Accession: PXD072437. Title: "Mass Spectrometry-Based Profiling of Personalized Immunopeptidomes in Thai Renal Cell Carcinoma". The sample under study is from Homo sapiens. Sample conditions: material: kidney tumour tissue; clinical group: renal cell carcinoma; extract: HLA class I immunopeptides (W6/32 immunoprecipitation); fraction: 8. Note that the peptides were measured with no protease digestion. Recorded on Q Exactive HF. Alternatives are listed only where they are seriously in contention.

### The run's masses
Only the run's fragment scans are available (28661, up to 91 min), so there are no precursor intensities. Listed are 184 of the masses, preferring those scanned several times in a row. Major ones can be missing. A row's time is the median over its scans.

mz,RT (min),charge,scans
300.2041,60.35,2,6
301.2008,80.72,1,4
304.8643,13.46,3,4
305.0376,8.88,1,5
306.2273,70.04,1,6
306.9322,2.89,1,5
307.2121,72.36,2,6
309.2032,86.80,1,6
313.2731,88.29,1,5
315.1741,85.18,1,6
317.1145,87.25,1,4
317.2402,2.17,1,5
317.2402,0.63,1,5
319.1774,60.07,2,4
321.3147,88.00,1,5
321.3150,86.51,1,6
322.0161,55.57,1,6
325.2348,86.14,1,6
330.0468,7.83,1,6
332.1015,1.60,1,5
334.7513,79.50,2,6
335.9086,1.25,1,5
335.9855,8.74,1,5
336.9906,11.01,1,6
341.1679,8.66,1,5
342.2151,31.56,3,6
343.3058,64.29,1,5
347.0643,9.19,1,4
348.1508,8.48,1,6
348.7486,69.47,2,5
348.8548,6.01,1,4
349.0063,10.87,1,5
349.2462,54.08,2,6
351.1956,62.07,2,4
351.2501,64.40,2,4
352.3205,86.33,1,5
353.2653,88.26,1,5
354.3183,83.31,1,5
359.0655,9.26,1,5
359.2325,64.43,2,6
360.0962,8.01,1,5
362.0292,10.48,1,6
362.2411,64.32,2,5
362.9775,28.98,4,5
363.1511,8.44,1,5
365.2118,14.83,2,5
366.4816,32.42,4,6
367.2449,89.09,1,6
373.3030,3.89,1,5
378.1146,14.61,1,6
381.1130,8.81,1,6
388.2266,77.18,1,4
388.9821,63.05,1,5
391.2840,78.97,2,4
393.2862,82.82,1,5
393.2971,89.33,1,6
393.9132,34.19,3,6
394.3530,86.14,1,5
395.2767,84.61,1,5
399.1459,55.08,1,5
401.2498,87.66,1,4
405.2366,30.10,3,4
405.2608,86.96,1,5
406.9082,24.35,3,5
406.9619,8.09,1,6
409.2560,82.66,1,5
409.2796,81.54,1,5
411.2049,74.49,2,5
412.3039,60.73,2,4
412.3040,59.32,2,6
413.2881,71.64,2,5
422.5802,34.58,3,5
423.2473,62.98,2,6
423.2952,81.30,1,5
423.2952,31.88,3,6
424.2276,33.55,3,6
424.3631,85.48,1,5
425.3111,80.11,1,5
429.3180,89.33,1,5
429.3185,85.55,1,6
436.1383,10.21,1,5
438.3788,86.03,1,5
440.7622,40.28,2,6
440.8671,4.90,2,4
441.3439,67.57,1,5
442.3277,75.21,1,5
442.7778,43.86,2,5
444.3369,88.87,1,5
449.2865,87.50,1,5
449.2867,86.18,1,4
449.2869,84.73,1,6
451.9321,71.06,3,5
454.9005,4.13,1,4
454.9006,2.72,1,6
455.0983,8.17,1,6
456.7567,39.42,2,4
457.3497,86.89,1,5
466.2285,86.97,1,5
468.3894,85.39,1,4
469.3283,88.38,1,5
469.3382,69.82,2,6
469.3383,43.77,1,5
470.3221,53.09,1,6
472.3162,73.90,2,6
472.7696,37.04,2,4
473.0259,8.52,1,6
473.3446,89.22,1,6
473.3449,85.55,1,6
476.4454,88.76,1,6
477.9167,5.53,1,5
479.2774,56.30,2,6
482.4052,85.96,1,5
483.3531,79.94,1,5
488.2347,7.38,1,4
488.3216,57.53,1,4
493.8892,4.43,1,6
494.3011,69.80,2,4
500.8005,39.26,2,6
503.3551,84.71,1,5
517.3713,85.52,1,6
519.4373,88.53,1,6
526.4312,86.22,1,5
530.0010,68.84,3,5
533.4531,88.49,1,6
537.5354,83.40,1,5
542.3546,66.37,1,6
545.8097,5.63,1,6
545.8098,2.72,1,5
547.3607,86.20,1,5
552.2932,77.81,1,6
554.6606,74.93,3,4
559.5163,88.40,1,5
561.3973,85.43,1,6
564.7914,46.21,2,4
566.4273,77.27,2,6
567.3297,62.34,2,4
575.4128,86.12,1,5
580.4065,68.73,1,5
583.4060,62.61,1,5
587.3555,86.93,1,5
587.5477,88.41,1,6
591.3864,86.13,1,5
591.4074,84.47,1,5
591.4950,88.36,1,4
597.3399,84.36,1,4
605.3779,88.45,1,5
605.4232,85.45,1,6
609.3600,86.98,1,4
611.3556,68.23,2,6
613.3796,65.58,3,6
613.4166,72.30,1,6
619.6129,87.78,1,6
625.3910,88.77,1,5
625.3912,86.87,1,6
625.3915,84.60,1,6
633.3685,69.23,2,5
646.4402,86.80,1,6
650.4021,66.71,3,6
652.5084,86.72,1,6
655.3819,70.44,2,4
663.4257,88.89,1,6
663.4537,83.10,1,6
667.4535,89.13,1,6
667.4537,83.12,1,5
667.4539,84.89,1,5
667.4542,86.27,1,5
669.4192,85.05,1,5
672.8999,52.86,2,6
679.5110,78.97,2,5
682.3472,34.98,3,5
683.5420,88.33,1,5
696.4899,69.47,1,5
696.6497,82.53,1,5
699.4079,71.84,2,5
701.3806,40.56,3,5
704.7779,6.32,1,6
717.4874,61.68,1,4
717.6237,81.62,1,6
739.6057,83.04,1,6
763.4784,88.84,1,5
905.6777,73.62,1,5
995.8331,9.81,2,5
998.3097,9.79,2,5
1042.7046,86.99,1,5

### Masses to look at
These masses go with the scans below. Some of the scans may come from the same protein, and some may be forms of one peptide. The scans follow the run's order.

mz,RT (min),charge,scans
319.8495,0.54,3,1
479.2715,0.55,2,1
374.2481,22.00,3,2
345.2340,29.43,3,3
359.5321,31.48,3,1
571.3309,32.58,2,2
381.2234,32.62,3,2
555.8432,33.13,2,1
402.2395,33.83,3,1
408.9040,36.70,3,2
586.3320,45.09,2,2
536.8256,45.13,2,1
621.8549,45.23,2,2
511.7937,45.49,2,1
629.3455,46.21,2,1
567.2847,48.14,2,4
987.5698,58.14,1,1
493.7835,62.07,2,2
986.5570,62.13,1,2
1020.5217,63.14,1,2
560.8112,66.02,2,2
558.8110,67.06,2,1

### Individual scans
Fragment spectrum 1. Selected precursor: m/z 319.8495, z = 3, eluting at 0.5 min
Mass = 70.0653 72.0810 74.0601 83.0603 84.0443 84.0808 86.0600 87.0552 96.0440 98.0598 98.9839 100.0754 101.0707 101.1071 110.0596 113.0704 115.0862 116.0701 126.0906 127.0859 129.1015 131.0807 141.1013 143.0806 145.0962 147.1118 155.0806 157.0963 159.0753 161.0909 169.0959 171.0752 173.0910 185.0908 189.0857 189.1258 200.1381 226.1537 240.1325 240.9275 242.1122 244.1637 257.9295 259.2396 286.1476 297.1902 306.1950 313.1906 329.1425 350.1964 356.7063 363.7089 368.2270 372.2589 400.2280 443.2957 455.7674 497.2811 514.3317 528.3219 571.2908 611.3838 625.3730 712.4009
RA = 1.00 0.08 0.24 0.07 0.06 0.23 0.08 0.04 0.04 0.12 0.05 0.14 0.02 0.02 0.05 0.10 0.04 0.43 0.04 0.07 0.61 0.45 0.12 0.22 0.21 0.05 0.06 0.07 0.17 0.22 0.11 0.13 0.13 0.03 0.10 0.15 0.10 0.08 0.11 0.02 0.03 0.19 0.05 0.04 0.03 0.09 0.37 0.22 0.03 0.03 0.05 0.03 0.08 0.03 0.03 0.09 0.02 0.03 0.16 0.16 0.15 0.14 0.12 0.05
Matches:
* STSAPAAKPK	99%
Source protein: Histone H1.0 (H1-0, P07305)
Ions assigned:
* 70.0653 = imm P
* 74.0601 = y_1++
* 84.0808 = imm K-NH3
* 101.1071 = imm K
* 129.1015 = y_1-H2O
* 147.1118 = y_1
* 161.0909 = a_2
* 171.0752 = b_2-H2O
* 189.0857 = b_2
* 226.1537 = y_2-H2O
* 240.1325 = APA internal
* 244.1637 = y_2
* 297.1902 = AKP internal
* 306.1950 = y_6++
* 329.1425 = b_4-H2O
* 368.2270 = PAAK internal
* 372.2589 = y_3
* 443.2957 = y_4
* 514.3317 = y_5
* 611.3838 = y_6

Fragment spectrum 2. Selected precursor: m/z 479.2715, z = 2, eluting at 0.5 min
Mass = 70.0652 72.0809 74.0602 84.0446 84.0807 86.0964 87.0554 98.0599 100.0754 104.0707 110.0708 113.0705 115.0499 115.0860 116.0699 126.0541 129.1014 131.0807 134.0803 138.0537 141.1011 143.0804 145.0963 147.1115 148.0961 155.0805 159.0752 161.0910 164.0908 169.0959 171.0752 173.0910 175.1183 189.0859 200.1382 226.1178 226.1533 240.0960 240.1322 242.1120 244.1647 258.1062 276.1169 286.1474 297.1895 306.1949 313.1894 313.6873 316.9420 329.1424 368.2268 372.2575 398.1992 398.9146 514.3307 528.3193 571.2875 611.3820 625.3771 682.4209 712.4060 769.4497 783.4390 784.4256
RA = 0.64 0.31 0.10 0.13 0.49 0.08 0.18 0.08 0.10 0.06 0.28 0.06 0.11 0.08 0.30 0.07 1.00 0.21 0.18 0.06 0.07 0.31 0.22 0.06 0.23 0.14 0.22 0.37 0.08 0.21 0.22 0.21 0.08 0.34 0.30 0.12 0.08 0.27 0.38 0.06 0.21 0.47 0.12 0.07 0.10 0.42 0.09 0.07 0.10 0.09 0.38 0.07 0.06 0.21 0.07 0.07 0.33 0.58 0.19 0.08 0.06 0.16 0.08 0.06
Same neutral mass as scan 1, in a different charge state and at about the same time. Shared peaks include that scan's b_2, y_1, y_2, y_3, y_5, y_6 and y_6++.
Matches:
* STSAPAAKPK	99%
Source protein: Histone H1.0 (H1-0, P07305)
Ions assigned:
* 70.0652 = imm P
* 74.0602 = imm T
* 84.0807 = imm K-NH3
* 129.1014 = y_1-H2O
* 147.1115 = y_1
* 161.0910 = a_2
* 171.0752 = b_2-H2O
* 189.0859 = b_2
* 226.1533 = y_2-H2O
* 240.1322 = APA internal
* 244.1647 = y_2
* 258.1062 = b_3-H2O
* 276.1169 = b_3
* 297.1895 = AKP internal
* 306.1949 = y_6++
* 329.1424 = b_4-H2O
* 368.2268 = PAAK internal
* 372.2575 = y_3
* 514.3307 = y_5
* 611.3820 = y_6
* 682.4209 = y_7
* 769.4497 = y_8

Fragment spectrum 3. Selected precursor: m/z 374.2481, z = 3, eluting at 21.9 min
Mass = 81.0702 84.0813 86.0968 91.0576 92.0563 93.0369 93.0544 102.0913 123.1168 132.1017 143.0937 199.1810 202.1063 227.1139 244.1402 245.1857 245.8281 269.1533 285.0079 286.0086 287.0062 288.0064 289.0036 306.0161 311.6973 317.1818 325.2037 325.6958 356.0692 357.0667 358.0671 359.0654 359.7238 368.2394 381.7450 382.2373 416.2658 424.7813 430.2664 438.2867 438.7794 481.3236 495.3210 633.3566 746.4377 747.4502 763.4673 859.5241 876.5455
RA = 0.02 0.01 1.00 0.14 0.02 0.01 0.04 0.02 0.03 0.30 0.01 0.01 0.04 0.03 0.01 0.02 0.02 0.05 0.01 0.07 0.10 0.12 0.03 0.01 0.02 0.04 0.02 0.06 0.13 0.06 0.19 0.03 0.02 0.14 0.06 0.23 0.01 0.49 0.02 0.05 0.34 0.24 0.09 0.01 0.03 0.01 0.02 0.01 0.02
Matches:
* SRHRLLLLL	99%
Source protein: Junctional adhesion molecule B (JAM2, P57087)
Ions assigned:
* 86.0968 = imm L/I
* 132.1017 = y_1
* 227.1139 = b_2-NH3
* 244.1402 = b_2
* 245.1857 = y_2
* 269.1533 = b_4++
* 317.1818 = b_5-NH3++
* 325.6958 = b_5++
* 382.2373 = b_6++
* 430.2664 = b_7-NH3++
* 438.7794 = b_7++
* 495.3210 = b_8++
* 633.3566 = b_5-NH3
* 746.4377 = b_6-NH3
* 763.4673 = b_6
* 859.5241 = b_7-NH3
* 876.5455 = b_7

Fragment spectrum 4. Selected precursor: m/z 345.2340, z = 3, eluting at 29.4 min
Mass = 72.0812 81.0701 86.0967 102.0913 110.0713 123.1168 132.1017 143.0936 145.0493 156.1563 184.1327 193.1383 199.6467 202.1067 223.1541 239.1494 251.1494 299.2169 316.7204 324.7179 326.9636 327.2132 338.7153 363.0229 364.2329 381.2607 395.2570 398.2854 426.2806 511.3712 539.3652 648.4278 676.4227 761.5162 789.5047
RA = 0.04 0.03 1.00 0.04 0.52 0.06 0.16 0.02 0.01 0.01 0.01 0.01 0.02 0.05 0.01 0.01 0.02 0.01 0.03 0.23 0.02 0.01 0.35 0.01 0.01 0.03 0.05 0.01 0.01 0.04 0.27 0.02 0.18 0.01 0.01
Matches:
* VRAVLHLLL	99%
Source protein: Cytochrome b-245 light chain (CYBA, P13498)
Ions assigned:
* 72.0812 = imm V
* 86.0967 = imm L/I
* 110.0713 = imm H
* 132.1017 = y_1
* 223.1541 = LH-CO internal
* 239.1494 = b_2-NH3
* 251.1494 = LH internal
* 299.2169 = a_3
* 327.2132 = b_3
* 338.7153 = b_6++
* 364.2329 = LHL internal
* 395.2570 = b_7++
* 398.2854 = a_4
* 426.2806 = b_4
* 511.3712 = a_5
* 539.3652 = b_5
* 648.4278 = a_6
* 676.4227 = b_6
* 761.5162 = a_7
* 789.5047 = b_7

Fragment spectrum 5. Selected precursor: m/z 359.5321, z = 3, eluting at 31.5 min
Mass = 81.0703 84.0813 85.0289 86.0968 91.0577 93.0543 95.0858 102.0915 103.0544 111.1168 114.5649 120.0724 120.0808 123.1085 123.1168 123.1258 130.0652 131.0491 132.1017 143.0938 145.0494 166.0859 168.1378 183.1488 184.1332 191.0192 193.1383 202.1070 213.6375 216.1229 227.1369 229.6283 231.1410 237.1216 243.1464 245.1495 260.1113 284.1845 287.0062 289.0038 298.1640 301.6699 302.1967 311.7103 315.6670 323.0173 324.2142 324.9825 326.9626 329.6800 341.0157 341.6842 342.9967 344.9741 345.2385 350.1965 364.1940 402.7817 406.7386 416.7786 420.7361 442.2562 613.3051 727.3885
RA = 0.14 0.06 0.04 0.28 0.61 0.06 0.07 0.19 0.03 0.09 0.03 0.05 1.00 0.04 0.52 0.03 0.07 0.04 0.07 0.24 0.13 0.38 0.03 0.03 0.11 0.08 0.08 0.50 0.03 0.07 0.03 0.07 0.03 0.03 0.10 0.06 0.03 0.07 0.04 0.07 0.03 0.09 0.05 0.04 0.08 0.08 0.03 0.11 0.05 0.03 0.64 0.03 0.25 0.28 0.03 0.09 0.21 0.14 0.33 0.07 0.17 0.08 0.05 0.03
Matches:
* RRMWPLAF	98%
Source protein: MICOS complex subunit MIC10 (MICOS10, Q5TGZ0)
Ions assigned:
* 86.0968 = imm L/I
* 120.0808 = imm F
* 166.0859 = y_1
* 237.1216 = y_2
* 315.6670 = b_4++
* 364.1940 = b_5++
* 420.7361 = b_6++
* 613.3051 = b_4-NH3

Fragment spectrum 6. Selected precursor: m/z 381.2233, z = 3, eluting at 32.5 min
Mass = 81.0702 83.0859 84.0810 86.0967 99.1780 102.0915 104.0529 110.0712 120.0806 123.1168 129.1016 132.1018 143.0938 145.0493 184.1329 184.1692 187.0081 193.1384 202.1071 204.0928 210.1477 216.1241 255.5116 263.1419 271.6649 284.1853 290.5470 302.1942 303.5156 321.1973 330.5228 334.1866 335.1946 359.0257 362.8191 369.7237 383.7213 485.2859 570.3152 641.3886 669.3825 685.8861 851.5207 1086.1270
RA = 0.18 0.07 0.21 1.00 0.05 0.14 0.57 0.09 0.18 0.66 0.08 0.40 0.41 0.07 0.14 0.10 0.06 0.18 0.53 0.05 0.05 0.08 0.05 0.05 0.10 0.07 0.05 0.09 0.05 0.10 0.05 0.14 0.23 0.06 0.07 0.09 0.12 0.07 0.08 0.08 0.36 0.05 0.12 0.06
Matches:
* HRIYVPLML	99%
Source protein: Monoacylglycerol lipase ABHD2 (ABHD2, P08910)
Ions assigned:
* 86.0967 = imm L/I
* 104.0529 = imm M
* 110.0712 = imm H
* 132.1018 = y_1
* 263.1419 = y_2
* 335.1946 = b_5++
* 383.7213 = b_6++
* 570.3152 = b_4
* 641.3886 = a_5
* 669.3825 = b_5

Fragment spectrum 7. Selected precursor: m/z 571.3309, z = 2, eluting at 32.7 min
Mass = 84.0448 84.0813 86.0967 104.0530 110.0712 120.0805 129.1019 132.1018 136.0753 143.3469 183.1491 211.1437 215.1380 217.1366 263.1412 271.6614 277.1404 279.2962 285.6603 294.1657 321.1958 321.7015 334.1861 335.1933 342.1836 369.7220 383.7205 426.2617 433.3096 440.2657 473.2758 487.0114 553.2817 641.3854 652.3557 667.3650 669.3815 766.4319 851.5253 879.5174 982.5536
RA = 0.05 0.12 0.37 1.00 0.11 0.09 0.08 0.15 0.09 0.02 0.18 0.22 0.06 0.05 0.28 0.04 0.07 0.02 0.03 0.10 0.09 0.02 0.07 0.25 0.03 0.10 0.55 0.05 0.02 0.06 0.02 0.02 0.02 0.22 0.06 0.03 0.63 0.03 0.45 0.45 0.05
The same neutral mass as scan 6, at another charge and at about the same time. Recurring here: scan 6's b_5, b_5++, b_6++, y_1 and y_2.
Matches:
* HRIYVPLML	99%
Source protein: Monoacylglycerol lipase ABHD2 (ABHD2, P08910)
Ions assigned:
* 86.0967 = imm L/I
* 104.0530 = imm M
* 110.0712 = imm H
* 132.1018 = y_1
* 136.0753 = imm Y
* 183.1491 = PL-CO internal
* 211.1437 = PL internal
* 263.1412 = y_2
* 277.1404 = b_2-NH3
* 285.6603 = b_4++
* 294.1657 = b_2
* 335.1933 = b_5++
* 342.1836 = PLM internal
* 383.7205 = b_6++
* 440.2657 = b_7++
* 473.2758 = y_4
* 553.2817 = b_4-NH3
* 641.3854 = a_5
* 652.3557 = b_5-NH3
* 669.3815 = b_5
* 766.4319 = b_6
* 851.5253 = a_7
* 879.5174 = b_7

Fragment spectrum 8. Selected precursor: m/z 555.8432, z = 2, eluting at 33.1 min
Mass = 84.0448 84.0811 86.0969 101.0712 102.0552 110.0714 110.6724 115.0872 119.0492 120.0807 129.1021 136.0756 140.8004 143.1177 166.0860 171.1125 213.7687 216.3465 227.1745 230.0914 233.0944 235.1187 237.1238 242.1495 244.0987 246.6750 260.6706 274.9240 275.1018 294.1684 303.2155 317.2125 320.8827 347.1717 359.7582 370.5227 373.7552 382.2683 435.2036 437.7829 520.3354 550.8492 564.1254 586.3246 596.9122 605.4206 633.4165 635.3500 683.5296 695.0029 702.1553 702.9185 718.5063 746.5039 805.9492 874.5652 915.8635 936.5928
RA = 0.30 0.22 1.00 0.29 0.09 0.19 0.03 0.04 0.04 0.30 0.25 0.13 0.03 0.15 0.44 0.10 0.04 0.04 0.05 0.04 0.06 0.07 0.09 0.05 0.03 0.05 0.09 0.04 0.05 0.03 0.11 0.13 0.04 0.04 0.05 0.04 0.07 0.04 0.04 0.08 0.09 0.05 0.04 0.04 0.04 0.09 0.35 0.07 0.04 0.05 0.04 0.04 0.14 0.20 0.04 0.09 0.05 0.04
Matches:
* HRLLLIQAF	99%
Source protein: Cytoplasmic dynein 1 heavy chain 1 (DYNC1H1, Q14204)
Ions assigned:
* 84.0448 = imm Q-NH3
* 86.0969 = imm L/I
* 101.0712 = imm Q
* 110.0714 = imm H
* 120.0807 = imm F
* 166.0860 = y_1
* 227.1745 = LL internal
* 237.1238 = y_2
* 242.1495 = IQ internal
* 260.6706 = b_4++
* 294.1684 = b_2
* 317.2125 = b_5++
* 347.1717 = y_3-H2O
* 373.7552 = b_6++
* 437.7829 = b_7++
* 520.3354 = b_4
* 605.4206 = a_5
* 633.4165 = b_5
* 718.5063 = a_6
* 746.5039 = b_6
* 874.5652 = b_7

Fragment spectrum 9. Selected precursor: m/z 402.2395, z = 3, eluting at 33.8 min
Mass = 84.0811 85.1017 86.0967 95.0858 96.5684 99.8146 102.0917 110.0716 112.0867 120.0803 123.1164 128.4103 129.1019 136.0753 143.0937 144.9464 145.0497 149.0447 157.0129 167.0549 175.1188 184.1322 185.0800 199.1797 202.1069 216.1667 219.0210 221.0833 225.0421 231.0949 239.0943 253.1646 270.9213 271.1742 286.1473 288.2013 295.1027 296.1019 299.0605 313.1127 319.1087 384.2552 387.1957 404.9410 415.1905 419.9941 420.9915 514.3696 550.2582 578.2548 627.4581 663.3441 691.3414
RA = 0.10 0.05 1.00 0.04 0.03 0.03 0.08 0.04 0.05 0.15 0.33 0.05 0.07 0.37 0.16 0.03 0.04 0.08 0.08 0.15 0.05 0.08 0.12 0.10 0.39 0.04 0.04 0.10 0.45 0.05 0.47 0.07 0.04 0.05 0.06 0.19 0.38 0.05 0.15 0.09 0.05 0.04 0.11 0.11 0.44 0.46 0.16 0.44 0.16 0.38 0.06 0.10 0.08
Matches:
* REEYLLLRL	99%
Source protein: Ras GTPase-activating-like protein IQGAP1 (IQGAP1, P46940)
Ions assigned:
* 86.0967 = imm L/I
* 112.0867 = imm R-NH3
* 136.0753 = imm Y
* 271.1742 = y_2-NH3
* 286.1473 = b_2
* 288.2013 = y_2
* 384.2552 = y_3-NH3
* 387.1957 = a_3
* 415.1905 = b_3
* 514.3696 = y_4
* 550.2582 = a_4
* 578.2548 = b_4
* 627.4581 = y_5
* 663.3441 = a_5
* 691.3414 = b_5

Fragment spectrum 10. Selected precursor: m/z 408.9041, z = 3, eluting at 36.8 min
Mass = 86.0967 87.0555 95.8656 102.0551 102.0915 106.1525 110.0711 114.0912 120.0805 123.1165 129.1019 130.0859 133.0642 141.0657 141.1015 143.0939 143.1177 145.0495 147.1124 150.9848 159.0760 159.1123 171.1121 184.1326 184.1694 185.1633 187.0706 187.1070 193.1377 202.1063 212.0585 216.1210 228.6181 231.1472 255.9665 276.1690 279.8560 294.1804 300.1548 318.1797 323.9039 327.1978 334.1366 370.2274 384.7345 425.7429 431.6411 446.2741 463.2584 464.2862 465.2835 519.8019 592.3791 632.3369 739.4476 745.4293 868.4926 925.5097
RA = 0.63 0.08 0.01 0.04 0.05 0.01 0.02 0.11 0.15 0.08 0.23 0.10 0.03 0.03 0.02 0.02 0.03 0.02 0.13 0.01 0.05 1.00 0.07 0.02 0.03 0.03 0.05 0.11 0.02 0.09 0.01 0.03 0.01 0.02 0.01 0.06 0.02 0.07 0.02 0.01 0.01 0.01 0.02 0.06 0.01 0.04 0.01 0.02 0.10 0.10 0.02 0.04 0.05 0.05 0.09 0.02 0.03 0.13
Matches:
* SVIGEFKGLFK	99%
Source protein: Dysferlin (DYSF, O75923)
Ions assigned:
* 86.0967 = imm L/I
* 102.0551 = imm E
* 120.0805 = imm F
* 129.1019 = y_1-H2O
* 130.0859 = y_1-NH3
* 143.1177 = IG-CO internal
* 147.1124 = y_1
* 159.0760 = GE-CO internal
* 159.1123 = a_2
* 171.1121 = IG internal
* 187.0706 = GE internal
* 187.1070 = b_2
* 276.1690 = y_2-H2O
* 294.1804 = y_2
* 300.1548 = IGE internal
* 318.1797 = GLF internal
* 334.1366 = GEF internal
* 370.2274 = y_6++
* 425.7429 = y_7-H2O++
* 446.2741 = y_4-H2O
* 463.2584 = y_8++
* 464.2862 = y_4
* 519.8019 = y_9++
* 592.3791 = y_5
* 739.4476 = y_6
* 868.4926 = y_7
* 925.5097 = y_8

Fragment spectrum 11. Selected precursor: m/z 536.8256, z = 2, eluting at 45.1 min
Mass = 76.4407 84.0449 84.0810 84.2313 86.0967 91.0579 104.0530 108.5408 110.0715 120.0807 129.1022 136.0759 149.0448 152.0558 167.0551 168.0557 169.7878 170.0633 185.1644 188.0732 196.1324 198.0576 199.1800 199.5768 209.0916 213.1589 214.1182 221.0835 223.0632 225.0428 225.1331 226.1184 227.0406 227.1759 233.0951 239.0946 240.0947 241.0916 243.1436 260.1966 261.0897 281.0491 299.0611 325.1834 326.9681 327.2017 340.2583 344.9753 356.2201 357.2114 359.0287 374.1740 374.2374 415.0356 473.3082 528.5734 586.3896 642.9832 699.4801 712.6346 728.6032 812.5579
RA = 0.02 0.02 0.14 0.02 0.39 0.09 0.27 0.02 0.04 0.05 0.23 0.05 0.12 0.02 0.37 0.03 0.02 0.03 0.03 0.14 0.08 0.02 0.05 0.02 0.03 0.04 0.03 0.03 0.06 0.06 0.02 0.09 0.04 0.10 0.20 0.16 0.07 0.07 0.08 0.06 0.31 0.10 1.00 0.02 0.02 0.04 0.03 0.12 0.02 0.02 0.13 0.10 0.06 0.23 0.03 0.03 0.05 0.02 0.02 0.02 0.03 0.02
Matches:
* MELLLVNKL	99%
Source protein: G1/S-specific cyclin-D1 (CCND1, P24385)
Ions assigned:
* 84.0449 = imm E-H2O
* 84.0810 = imm K-NH3
* 86.0967 = imm L/I
* 104.0530 = imm M
* 233.0951 = a_2
* 260.1966 = y_2
* 261.0897 = b_2
* 327.2017 = LVN internal
* 340.2583 = LLL internal
* 356.2201 = ELL internal
* 357.2114 = y_3-NH3
* 374.1740 = b_3
* 374.2374 = y_3
* 473.3082 = y_4
* 586.3896 = y_5
* 699.4801 = y_6
* 812.5579 = y_7

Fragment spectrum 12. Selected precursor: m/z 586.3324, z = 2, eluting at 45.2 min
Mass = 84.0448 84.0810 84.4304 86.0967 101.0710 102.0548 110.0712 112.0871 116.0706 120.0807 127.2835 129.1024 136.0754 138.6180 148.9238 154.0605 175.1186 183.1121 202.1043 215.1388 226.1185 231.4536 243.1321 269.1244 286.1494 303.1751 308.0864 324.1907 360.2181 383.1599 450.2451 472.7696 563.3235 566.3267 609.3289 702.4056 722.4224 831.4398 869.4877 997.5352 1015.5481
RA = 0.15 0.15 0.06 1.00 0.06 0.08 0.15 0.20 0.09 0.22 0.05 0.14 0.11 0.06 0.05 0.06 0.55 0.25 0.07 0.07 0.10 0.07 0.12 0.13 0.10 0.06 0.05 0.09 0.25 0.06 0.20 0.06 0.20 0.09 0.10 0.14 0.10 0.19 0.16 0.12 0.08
Matches:
* (pyro)-QVLERLFQR	99%
Source protein: BTB/POZ domain-containing protein KCTD15 (KCTD15, Q96SI1)
Ions assigned:
* 84.0448 = a_1
* 86.0967 = imm L/I
* 101.0710 = imm Q
* 102.0548 = imm E
* 112.0871 = imm R-NH3
* 120.0807 = imm F
* 175.1186 = y_1
* 183.1121 = a_2
* 215.1388 = LE-CO internal
* 243.1321 = LE internal
* 286.1494 = y_2-NH3
* 303.1751 = y_2
* 324.1907 = b_3
* 360.2181 = y_5++
* 450.2451 = y_3
* 472.7696 = y_7-NH3++
* 563.3235 = y_4
* 609.3289 = b_5
* 702.4056 = y_5-NH3
* 722.4224 = b_6
* 831.4398 = y_6-NH3
* 869.4877 = b_7
* 997.5352 = b_8

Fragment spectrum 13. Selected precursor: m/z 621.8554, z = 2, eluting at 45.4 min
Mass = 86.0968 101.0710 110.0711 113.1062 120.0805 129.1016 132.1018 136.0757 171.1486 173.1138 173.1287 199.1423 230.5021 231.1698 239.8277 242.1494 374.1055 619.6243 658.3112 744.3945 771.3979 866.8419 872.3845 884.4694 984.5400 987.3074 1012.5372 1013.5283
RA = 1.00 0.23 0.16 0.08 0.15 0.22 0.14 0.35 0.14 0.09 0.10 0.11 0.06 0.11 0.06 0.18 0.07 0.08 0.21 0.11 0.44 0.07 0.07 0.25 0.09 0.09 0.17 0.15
Matches:
* RETAEALLQVL	95%
Source protein: Methylenetetrahydrofolate reductase (NADPH) (MTHFR, P42898)
Ions assigned:
* 86.0968 = imm L/I
* 101.0710 = imm Q
* 132.1018 = y_1
* 231.1698 = y_2
* 242.1494 = LQ internal
* 658.3112 = b_6
* 771.3979 = b_7
* 884.4694 = b_8
* 984.5400 = a_9
* 1012.5372 = b_9

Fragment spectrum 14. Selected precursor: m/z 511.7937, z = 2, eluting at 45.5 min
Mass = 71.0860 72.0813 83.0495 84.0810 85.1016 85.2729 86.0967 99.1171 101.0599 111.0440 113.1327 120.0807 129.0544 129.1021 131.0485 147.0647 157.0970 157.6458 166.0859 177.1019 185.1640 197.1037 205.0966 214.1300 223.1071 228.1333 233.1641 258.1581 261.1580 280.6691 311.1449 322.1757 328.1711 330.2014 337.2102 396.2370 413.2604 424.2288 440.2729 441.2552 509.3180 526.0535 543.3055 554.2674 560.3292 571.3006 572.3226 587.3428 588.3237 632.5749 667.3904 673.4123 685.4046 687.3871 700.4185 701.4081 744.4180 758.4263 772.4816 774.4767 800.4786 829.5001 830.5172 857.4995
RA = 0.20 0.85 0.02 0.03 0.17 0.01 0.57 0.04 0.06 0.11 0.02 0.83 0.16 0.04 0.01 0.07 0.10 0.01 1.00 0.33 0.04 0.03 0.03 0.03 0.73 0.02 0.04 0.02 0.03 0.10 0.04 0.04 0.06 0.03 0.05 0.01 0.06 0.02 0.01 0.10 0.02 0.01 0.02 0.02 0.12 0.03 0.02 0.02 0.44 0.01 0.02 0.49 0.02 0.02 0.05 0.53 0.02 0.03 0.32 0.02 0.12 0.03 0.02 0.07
Matches:
* GRNIFIVGF	99%
Source protein: Solute carrier family 23 member 3 (SLC23A3, Q6PIS1)
Ions assigned:
* 72.0813 = imm V
* 86.0967 = imm L/I
* 120.0807 = imm F
* 129.1021 = VG-CO internal
* 157.0970 = VG internal
* 166.0859 = y_1
* 197.1037 = b_2-NH3
* 205.0966 = y_2-H2O
* 214.1300 = b_2
* 223.1071 = y_2
* 228.1333 = NI internal
* 233.1641 = IF-CO internal
* 261.1580 = IF internal
* 311.1449 = b_3-NH3
* 322.1757 = y_3
* 328.1711 = b_3
* 413.2604 = a_4
* 424.2288 = b_4-NH3
* 441.2552 = b_4
* 560.3292 = a_5
* 571.3006 = b_5-NH3
* 588.3237 = b_5
* 673.4123 = a_6
* 701.4081 = b_6
* 772.4816 = a_7
* 800.4786 = b_7
* 829.5001 = a_8
* 857.4995 = b_8

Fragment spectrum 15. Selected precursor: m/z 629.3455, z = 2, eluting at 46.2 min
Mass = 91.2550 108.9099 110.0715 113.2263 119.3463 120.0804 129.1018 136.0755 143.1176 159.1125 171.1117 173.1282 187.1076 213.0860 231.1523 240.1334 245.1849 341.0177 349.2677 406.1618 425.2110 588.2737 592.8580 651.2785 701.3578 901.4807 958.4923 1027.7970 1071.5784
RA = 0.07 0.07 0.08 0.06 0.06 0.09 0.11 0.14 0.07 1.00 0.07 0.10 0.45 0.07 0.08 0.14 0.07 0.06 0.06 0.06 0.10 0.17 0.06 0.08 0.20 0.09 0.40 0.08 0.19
Matches:
* SVLGSLLYYSR	99%
Source protein: Small integral membrane protein 26 (SMIM26, A0A096LP01)
Ions assigned:
* 136.0755 = imm Y
* 143.1176 = LG-CO internal
* 159.1125 = a_2
* 171.1117 = LG internal
* 187.1076 = b_2
* 425.2110 = y_3
* 588.2737 = y_4
* 701.3578 = y_5
* 901.4807 = y_7
* 958.4923 = y_8
* 1071.5784 = y_9

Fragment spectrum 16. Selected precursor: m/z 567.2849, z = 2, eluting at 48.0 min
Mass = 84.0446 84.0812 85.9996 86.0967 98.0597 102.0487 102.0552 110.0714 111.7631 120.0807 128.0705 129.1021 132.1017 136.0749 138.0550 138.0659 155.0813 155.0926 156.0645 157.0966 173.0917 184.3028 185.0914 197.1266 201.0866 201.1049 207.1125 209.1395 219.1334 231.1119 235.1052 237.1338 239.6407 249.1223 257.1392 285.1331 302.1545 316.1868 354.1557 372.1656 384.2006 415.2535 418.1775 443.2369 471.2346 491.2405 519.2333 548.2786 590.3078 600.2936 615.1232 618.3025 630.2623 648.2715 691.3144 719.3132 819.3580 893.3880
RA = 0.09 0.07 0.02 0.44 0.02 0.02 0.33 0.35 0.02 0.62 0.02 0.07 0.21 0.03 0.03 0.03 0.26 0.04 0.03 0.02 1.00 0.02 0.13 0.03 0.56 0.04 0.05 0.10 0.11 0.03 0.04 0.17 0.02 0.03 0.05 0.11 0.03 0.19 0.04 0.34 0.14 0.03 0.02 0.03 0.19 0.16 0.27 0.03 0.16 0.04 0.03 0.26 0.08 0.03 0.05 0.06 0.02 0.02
Matches:
* AEFSFHVPSL	95%
Source protein: Ester hydrolase C11orf54 (C11orf54, Q9H0W9)
Ions assigned:
* 84.0446 = imm E-H2O
* 86.0967 = imm L/I
* 102.0552 = imm E
* 110.0714 = imm H
* 120.0807 = imm F
* 132.1017 = y_1
* 157.0966 = PS-CO internal
* 173.0917 = a_2
* 185.0914 = PS internal
* 197.1266 = VP internal
* 201.0866 = b_2
* 207.1125 = FS-CO internal
* 209.1395 = HV-CO internal
* 219.1334 = y_2
* 235.1052 = FS internal
* 237.1338 = HV internal
* 257.1392 = FH-CO internal
* 285.1331 = FH internal
* 316.1868 = y_3
* 354.1557 = SFH-H2O internal
* 372.1656 = SFH internal
* 384.2006 = FHV internal
* 415.2535 = y_4
* 471.2346 = SFHV internal
* 519.2333 = FSFH internal
* 691.3144 = a_6
* 719.3132 = b_6

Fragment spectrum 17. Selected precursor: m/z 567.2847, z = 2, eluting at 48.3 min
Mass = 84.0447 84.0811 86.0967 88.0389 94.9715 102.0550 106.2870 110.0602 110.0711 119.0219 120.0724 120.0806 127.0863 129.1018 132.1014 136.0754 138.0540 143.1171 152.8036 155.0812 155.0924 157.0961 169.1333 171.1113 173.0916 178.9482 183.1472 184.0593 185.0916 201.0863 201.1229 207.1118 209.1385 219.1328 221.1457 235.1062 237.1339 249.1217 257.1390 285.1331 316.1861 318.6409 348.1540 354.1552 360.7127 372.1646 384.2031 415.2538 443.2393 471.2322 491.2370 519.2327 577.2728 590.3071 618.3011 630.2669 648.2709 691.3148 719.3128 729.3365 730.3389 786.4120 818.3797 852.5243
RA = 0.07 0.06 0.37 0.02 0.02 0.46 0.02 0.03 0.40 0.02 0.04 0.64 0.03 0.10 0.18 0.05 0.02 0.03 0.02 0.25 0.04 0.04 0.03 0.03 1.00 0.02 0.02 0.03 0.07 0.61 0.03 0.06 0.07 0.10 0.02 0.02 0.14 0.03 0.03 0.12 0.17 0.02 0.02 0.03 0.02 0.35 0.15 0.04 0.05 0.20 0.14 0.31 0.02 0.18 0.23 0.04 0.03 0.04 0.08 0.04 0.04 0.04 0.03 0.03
Same precursor as scan 16 and at about the same time. Recurring here: that scan's b_2, b_6, y_1, y_2, y_3 and y_4.
Matches:
* AEFSFHVPSL	99%
Source protein: Ester hydrolase C11orf54 (C11orf54, Q9H0W9)
Ions assigned:
* 84.0447 = imm E-H2O
* 86.0967 = imm L/I
* 102.0550 = imm E
* 110.0711 = imm H
* 120.0806 = imm F
* 132.1014 = y_1
* 157.0961 = PS-CO internal
* 173.0916 = a_2
* 185.0916 = PS internal
* 201.0863 = b_2
* 201.1229 = y_2-H2O
* 207.1118 = FS-CO internal
* 209.1385 = HV-CO internal
* 219.1328 = y_2
* 235.1062 = FS internal
* 237.1339 = HV internal
* 257.1390 = FH-CO internal
* 285.1331 = FH internal
* 316.1861 = y_3
* 348.1540 = b_3
* 354.1552 = SFH-H2O internal
* 372.1646 = SFH internal
* 384.2031 = FHV internal
* 415.2538 = y_4
* 471.2322 = SFHV internal
* 519.2327 = FSFH internal
* 691.3148 = a_6
* 719.3128 = b_6
* 786.4120 = y_7
* 818.3797 = b_7

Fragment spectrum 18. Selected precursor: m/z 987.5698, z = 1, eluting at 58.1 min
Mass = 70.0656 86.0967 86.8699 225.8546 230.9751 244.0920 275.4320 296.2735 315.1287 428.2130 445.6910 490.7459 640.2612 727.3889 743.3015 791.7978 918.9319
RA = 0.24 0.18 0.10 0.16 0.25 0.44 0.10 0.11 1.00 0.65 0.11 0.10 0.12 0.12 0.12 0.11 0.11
Matches:
* NEALITTIL	90%
Source protein: Rapamycin-insensitive companion of mTOR (RICTOR, Q6R327)
Ions assigned:
* 86.0967 = imm L/I
* 244.0920 = b_2
* 315.1287 = b_3
* 428.2130 = b_4

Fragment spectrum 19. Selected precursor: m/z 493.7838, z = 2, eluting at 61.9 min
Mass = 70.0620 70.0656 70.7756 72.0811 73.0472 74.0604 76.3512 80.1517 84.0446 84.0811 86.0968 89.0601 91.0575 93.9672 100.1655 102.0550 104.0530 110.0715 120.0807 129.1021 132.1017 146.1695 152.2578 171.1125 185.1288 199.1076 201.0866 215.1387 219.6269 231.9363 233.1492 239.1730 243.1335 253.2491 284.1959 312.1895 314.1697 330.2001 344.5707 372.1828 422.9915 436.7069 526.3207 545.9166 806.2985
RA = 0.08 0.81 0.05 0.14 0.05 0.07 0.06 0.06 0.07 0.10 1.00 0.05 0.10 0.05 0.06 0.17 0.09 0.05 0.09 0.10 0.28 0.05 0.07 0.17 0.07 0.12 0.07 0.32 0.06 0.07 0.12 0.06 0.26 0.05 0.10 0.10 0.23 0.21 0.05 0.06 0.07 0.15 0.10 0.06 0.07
Matches:
* LEALVMPTL	99%
Source protein: Serine/threonine-protein phosphatase 2A 65 kDa regulatory subunit A alpha isoform (PPP2R1A, P30153)
Ions assigned:
* 70.0656 = imm P
* 72.0811 = imm V
* 74.0604 = imm T
* 84.0446 = imm E-H2O
* 86.0968 = imm L/I
* 102.0550 = imm E
* 104.0530 = imm M
* 132.1017 = y_1
* 171.1125 = PT-CO internal
* 185.1288 = AL internal
* 199.1076 = PT internal
* 201.0866 = EA internal
* 215.1387 = a_2
* 233.1492 = y_2
* 243.1335 = b_2
* 284.1959 = ALV internal
* 312.1895 = y_3-H2O
* 314.1697 = b_3
* 330.2001 = y_3
* 526.3207 = b_5

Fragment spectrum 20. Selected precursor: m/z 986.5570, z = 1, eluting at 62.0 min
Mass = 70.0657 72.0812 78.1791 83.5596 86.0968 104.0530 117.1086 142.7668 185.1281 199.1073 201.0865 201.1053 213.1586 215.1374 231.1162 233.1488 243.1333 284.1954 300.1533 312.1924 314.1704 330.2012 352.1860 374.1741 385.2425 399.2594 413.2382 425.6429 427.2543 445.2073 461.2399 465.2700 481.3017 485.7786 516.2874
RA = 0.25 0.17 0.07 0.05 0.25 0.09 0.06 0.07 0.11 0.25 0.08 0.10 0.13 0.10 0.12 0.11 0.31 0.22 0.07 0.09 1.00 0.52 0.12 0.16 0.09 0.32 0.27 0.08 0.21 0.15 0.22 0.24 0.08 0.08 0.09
The same neutral mass as scan 19, at another charge and at about the same time. The peaks in common include that scan's b_2, b_3, y_2 and y_3.
Matches:
* LEALVMPTL	99%
Source protein: Serine/threonine-protein phosphatase 2A 65 kDa regulatory subunit A alpha isoform (PPP2R1A, P30153)
Ions assigned:
* 70.0657 = imm P
* 72.0812 = imm V
* 86.0968 = imm L/I
* 104.0530 = imm M
* 185.1281 = AL internal
* 199.1073 = PT internal
* 201.0865 = EA internal
* 213.1586 = LV internal
* 215.1374 = a_2
* 231.1162 = VM internal
* 233.1488 = y_2
* 243.1333 = b_2
* 284.1954 = ALV internal
* 312.1924 = y_3-H2O
* 314.1704 = b_3
* 330.2012 = y_3
* 399.2594 = a_4
* 413.2382 = EALV internal
* 427.2543 = b_4
* 461.2399 = y_4

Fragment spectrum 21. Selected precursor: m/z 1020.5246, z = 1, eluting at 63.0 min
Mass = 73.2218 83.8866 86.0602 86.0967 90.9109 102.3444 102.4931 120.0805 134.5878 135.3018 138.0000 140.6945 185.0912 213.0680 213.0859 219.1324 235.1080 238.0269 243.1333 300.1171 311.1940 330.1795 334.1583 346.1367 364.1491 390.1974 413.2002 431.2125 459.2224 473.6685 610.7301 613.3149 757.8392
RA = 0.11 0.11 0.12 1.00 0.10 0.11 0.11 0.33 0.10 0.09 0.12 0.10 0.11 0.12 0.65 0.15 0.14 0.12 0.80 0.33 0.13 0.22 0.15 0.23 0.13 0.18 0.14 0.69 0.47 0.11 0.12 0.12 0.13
Matches:
* IEFSIPDSL	99%
Source protein: Adenylate kinase 2, mitochondrial (AK2, P54819)
Ions assigned:
* 86.0967 = imm L/I
* 120.0805 = imm F
* 185.0912 = PD-CO internal
* 213.0859 = PD internal
* 219.1324 = y_2
* 235.1080 = FS internal
* 243.1333 = b_2
* 300.1171 = PDS internal
* 334.1583 = y_3
* 346.1367 = EFS-H2O internal
* 364.1491 = EFS internal
* 390.1974 = b_3
* 413.2002 = y_4-H2O
* 431.2125 = y_4
* 459.2224 = b_4-H2O
* 613.3149 = y_6-H2O

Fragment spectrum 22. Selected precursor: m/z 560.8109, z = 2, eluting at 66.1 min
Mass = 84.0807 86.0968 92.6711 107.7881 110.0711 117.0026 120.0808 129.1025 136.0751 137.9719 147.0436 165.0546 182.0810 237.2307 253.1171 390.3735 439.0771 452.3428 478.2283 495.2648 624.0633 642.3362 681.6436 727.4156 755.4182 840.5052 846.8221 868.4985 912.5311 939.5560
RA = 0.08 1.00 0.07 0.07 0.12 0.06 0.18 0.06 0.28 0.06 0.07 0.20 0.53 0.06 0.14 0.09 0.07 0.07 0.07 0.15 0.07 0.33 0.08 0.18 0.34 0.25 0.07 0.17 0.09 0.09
Matches:
* (pyro)-QRNLFILAY	99%
Source protein: Fatty acid CoA ligase Acsl3 (ACSL3, O95573)
Ions assigned:
* 86.0968 = imm L/I
* 120.0808 = imm F
* 136.0751 = imm Y
* 182.0810 = y_1
* 253.1171 = y_2
* 495.2648 = b_4
* 642.3362 = b_5
* 755.4182 = b_6
* 840.5052 = a_7
* 868.4985 = b_7
* 939.5560 = b_8

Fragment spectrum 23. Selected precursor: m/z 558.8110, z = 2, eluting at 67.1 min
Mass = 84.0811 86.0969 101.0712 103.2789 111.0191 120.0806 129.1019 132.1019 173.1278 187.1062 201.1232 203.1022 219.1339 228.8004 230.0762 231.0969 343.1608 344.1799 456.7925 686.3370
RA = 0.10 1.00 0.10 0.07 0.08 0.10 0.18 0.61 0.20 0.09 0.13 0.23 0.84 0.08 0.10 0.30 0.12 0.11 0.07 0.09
Matches:
* TELLDNIVSL	99%
Source protein: Protein phosphatase 1 regulatory subunit 3B (PPP1R3B, Q86XI6)
Ions assigned:
* 86.0969 = imm L/I
* 132.1019 = y_1
* 187.1062 = VS internal
* 201.1232 = y_2-H2O
* 203.1022 = a_2
* 219.1339 = y_2
* 230.0762 = DN internal
* 231.0969 = b_2
* 343.1608 = LDN internal
* 344.1799 = b_3
* 686.3370 = b_6

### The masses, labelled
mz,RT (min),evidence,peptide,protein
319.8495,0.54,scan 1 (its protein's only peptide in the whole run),STSAPAAKPK,H1-0 (rests on one peptide)
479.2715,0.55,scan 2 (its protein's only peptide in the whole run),STSAPAAKPK,H1-0 (rests on one peptide)
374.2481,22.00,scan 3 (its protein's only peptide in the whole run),SRHRLLLLL,JAM2 (rests on one peptide)
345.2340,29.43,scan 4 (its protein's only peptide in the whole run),VRAVLHLLL,CYBA (rests on one peptide)
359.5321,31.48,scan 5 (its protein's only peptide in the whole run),RRMWPLAF,MICOS10 (rests on one peptide)
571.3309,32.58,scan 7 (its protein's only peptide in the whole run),HRIYVPLML,ABHD2 (rests on one peptide)
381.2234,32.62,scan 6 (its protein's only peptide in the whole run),HRIYVPLML,ABHD2 (rests on one peptide)
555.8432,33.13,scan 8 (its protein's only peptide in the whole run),HRLLLIQAF,DYNC1H1 (rests on one peptide)
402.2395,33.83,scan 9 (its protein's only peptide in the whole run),REEYLLLRL,IQGAP1 (rests on one peptide)
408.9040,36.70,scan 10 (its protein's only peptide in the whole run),SVIGEFKGLFK,DYSF (rests on one peptide)
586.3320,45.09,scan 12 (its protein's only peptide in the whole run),(pyro)-QVLERLFQR,KCTD15 (rests on one peptide)
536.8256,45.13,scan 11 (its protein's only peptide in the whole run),MELLLVNKL,CCND1 (rests on one peptide)
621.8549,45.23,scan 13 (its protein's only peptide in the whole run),RETAEALLQVL,MTHFR (rests on one peptide)
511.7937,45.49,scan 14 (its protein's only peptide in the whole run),GRNIFIVGF,SLC23A3 (rests on one peptide)
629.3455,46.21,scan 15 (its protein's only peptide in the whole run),SVLGSLLYYSR,SMIM26 (rests on one peptide)
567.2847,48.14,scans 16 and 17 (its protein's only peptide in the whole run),AEFSFHVPSL,C11orf54 (rests on one peptide)
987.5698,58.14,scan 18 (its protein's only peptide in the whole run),NEALITTIL,RICTOR (rests on one peptide)
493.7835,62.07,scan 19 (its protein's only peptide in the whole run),LEALVMPTL,PPP2R1A (rests on one peptide)
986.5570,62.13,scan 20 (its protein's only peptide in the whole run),LEALVMPTL,PPP2R1A (rests on one peptide)
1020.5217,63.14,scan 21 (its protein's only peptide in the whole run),IEFSIPDSL,AK2 (rests on one peptide)
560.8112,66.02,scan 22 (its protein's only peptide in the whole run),(pyro)-QRNLFILAY,ACSL3 (rests on one peptide)
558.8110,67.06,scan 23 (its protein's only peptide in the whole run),TELLDNIVSL,PPP1R3B (rests on one peptide)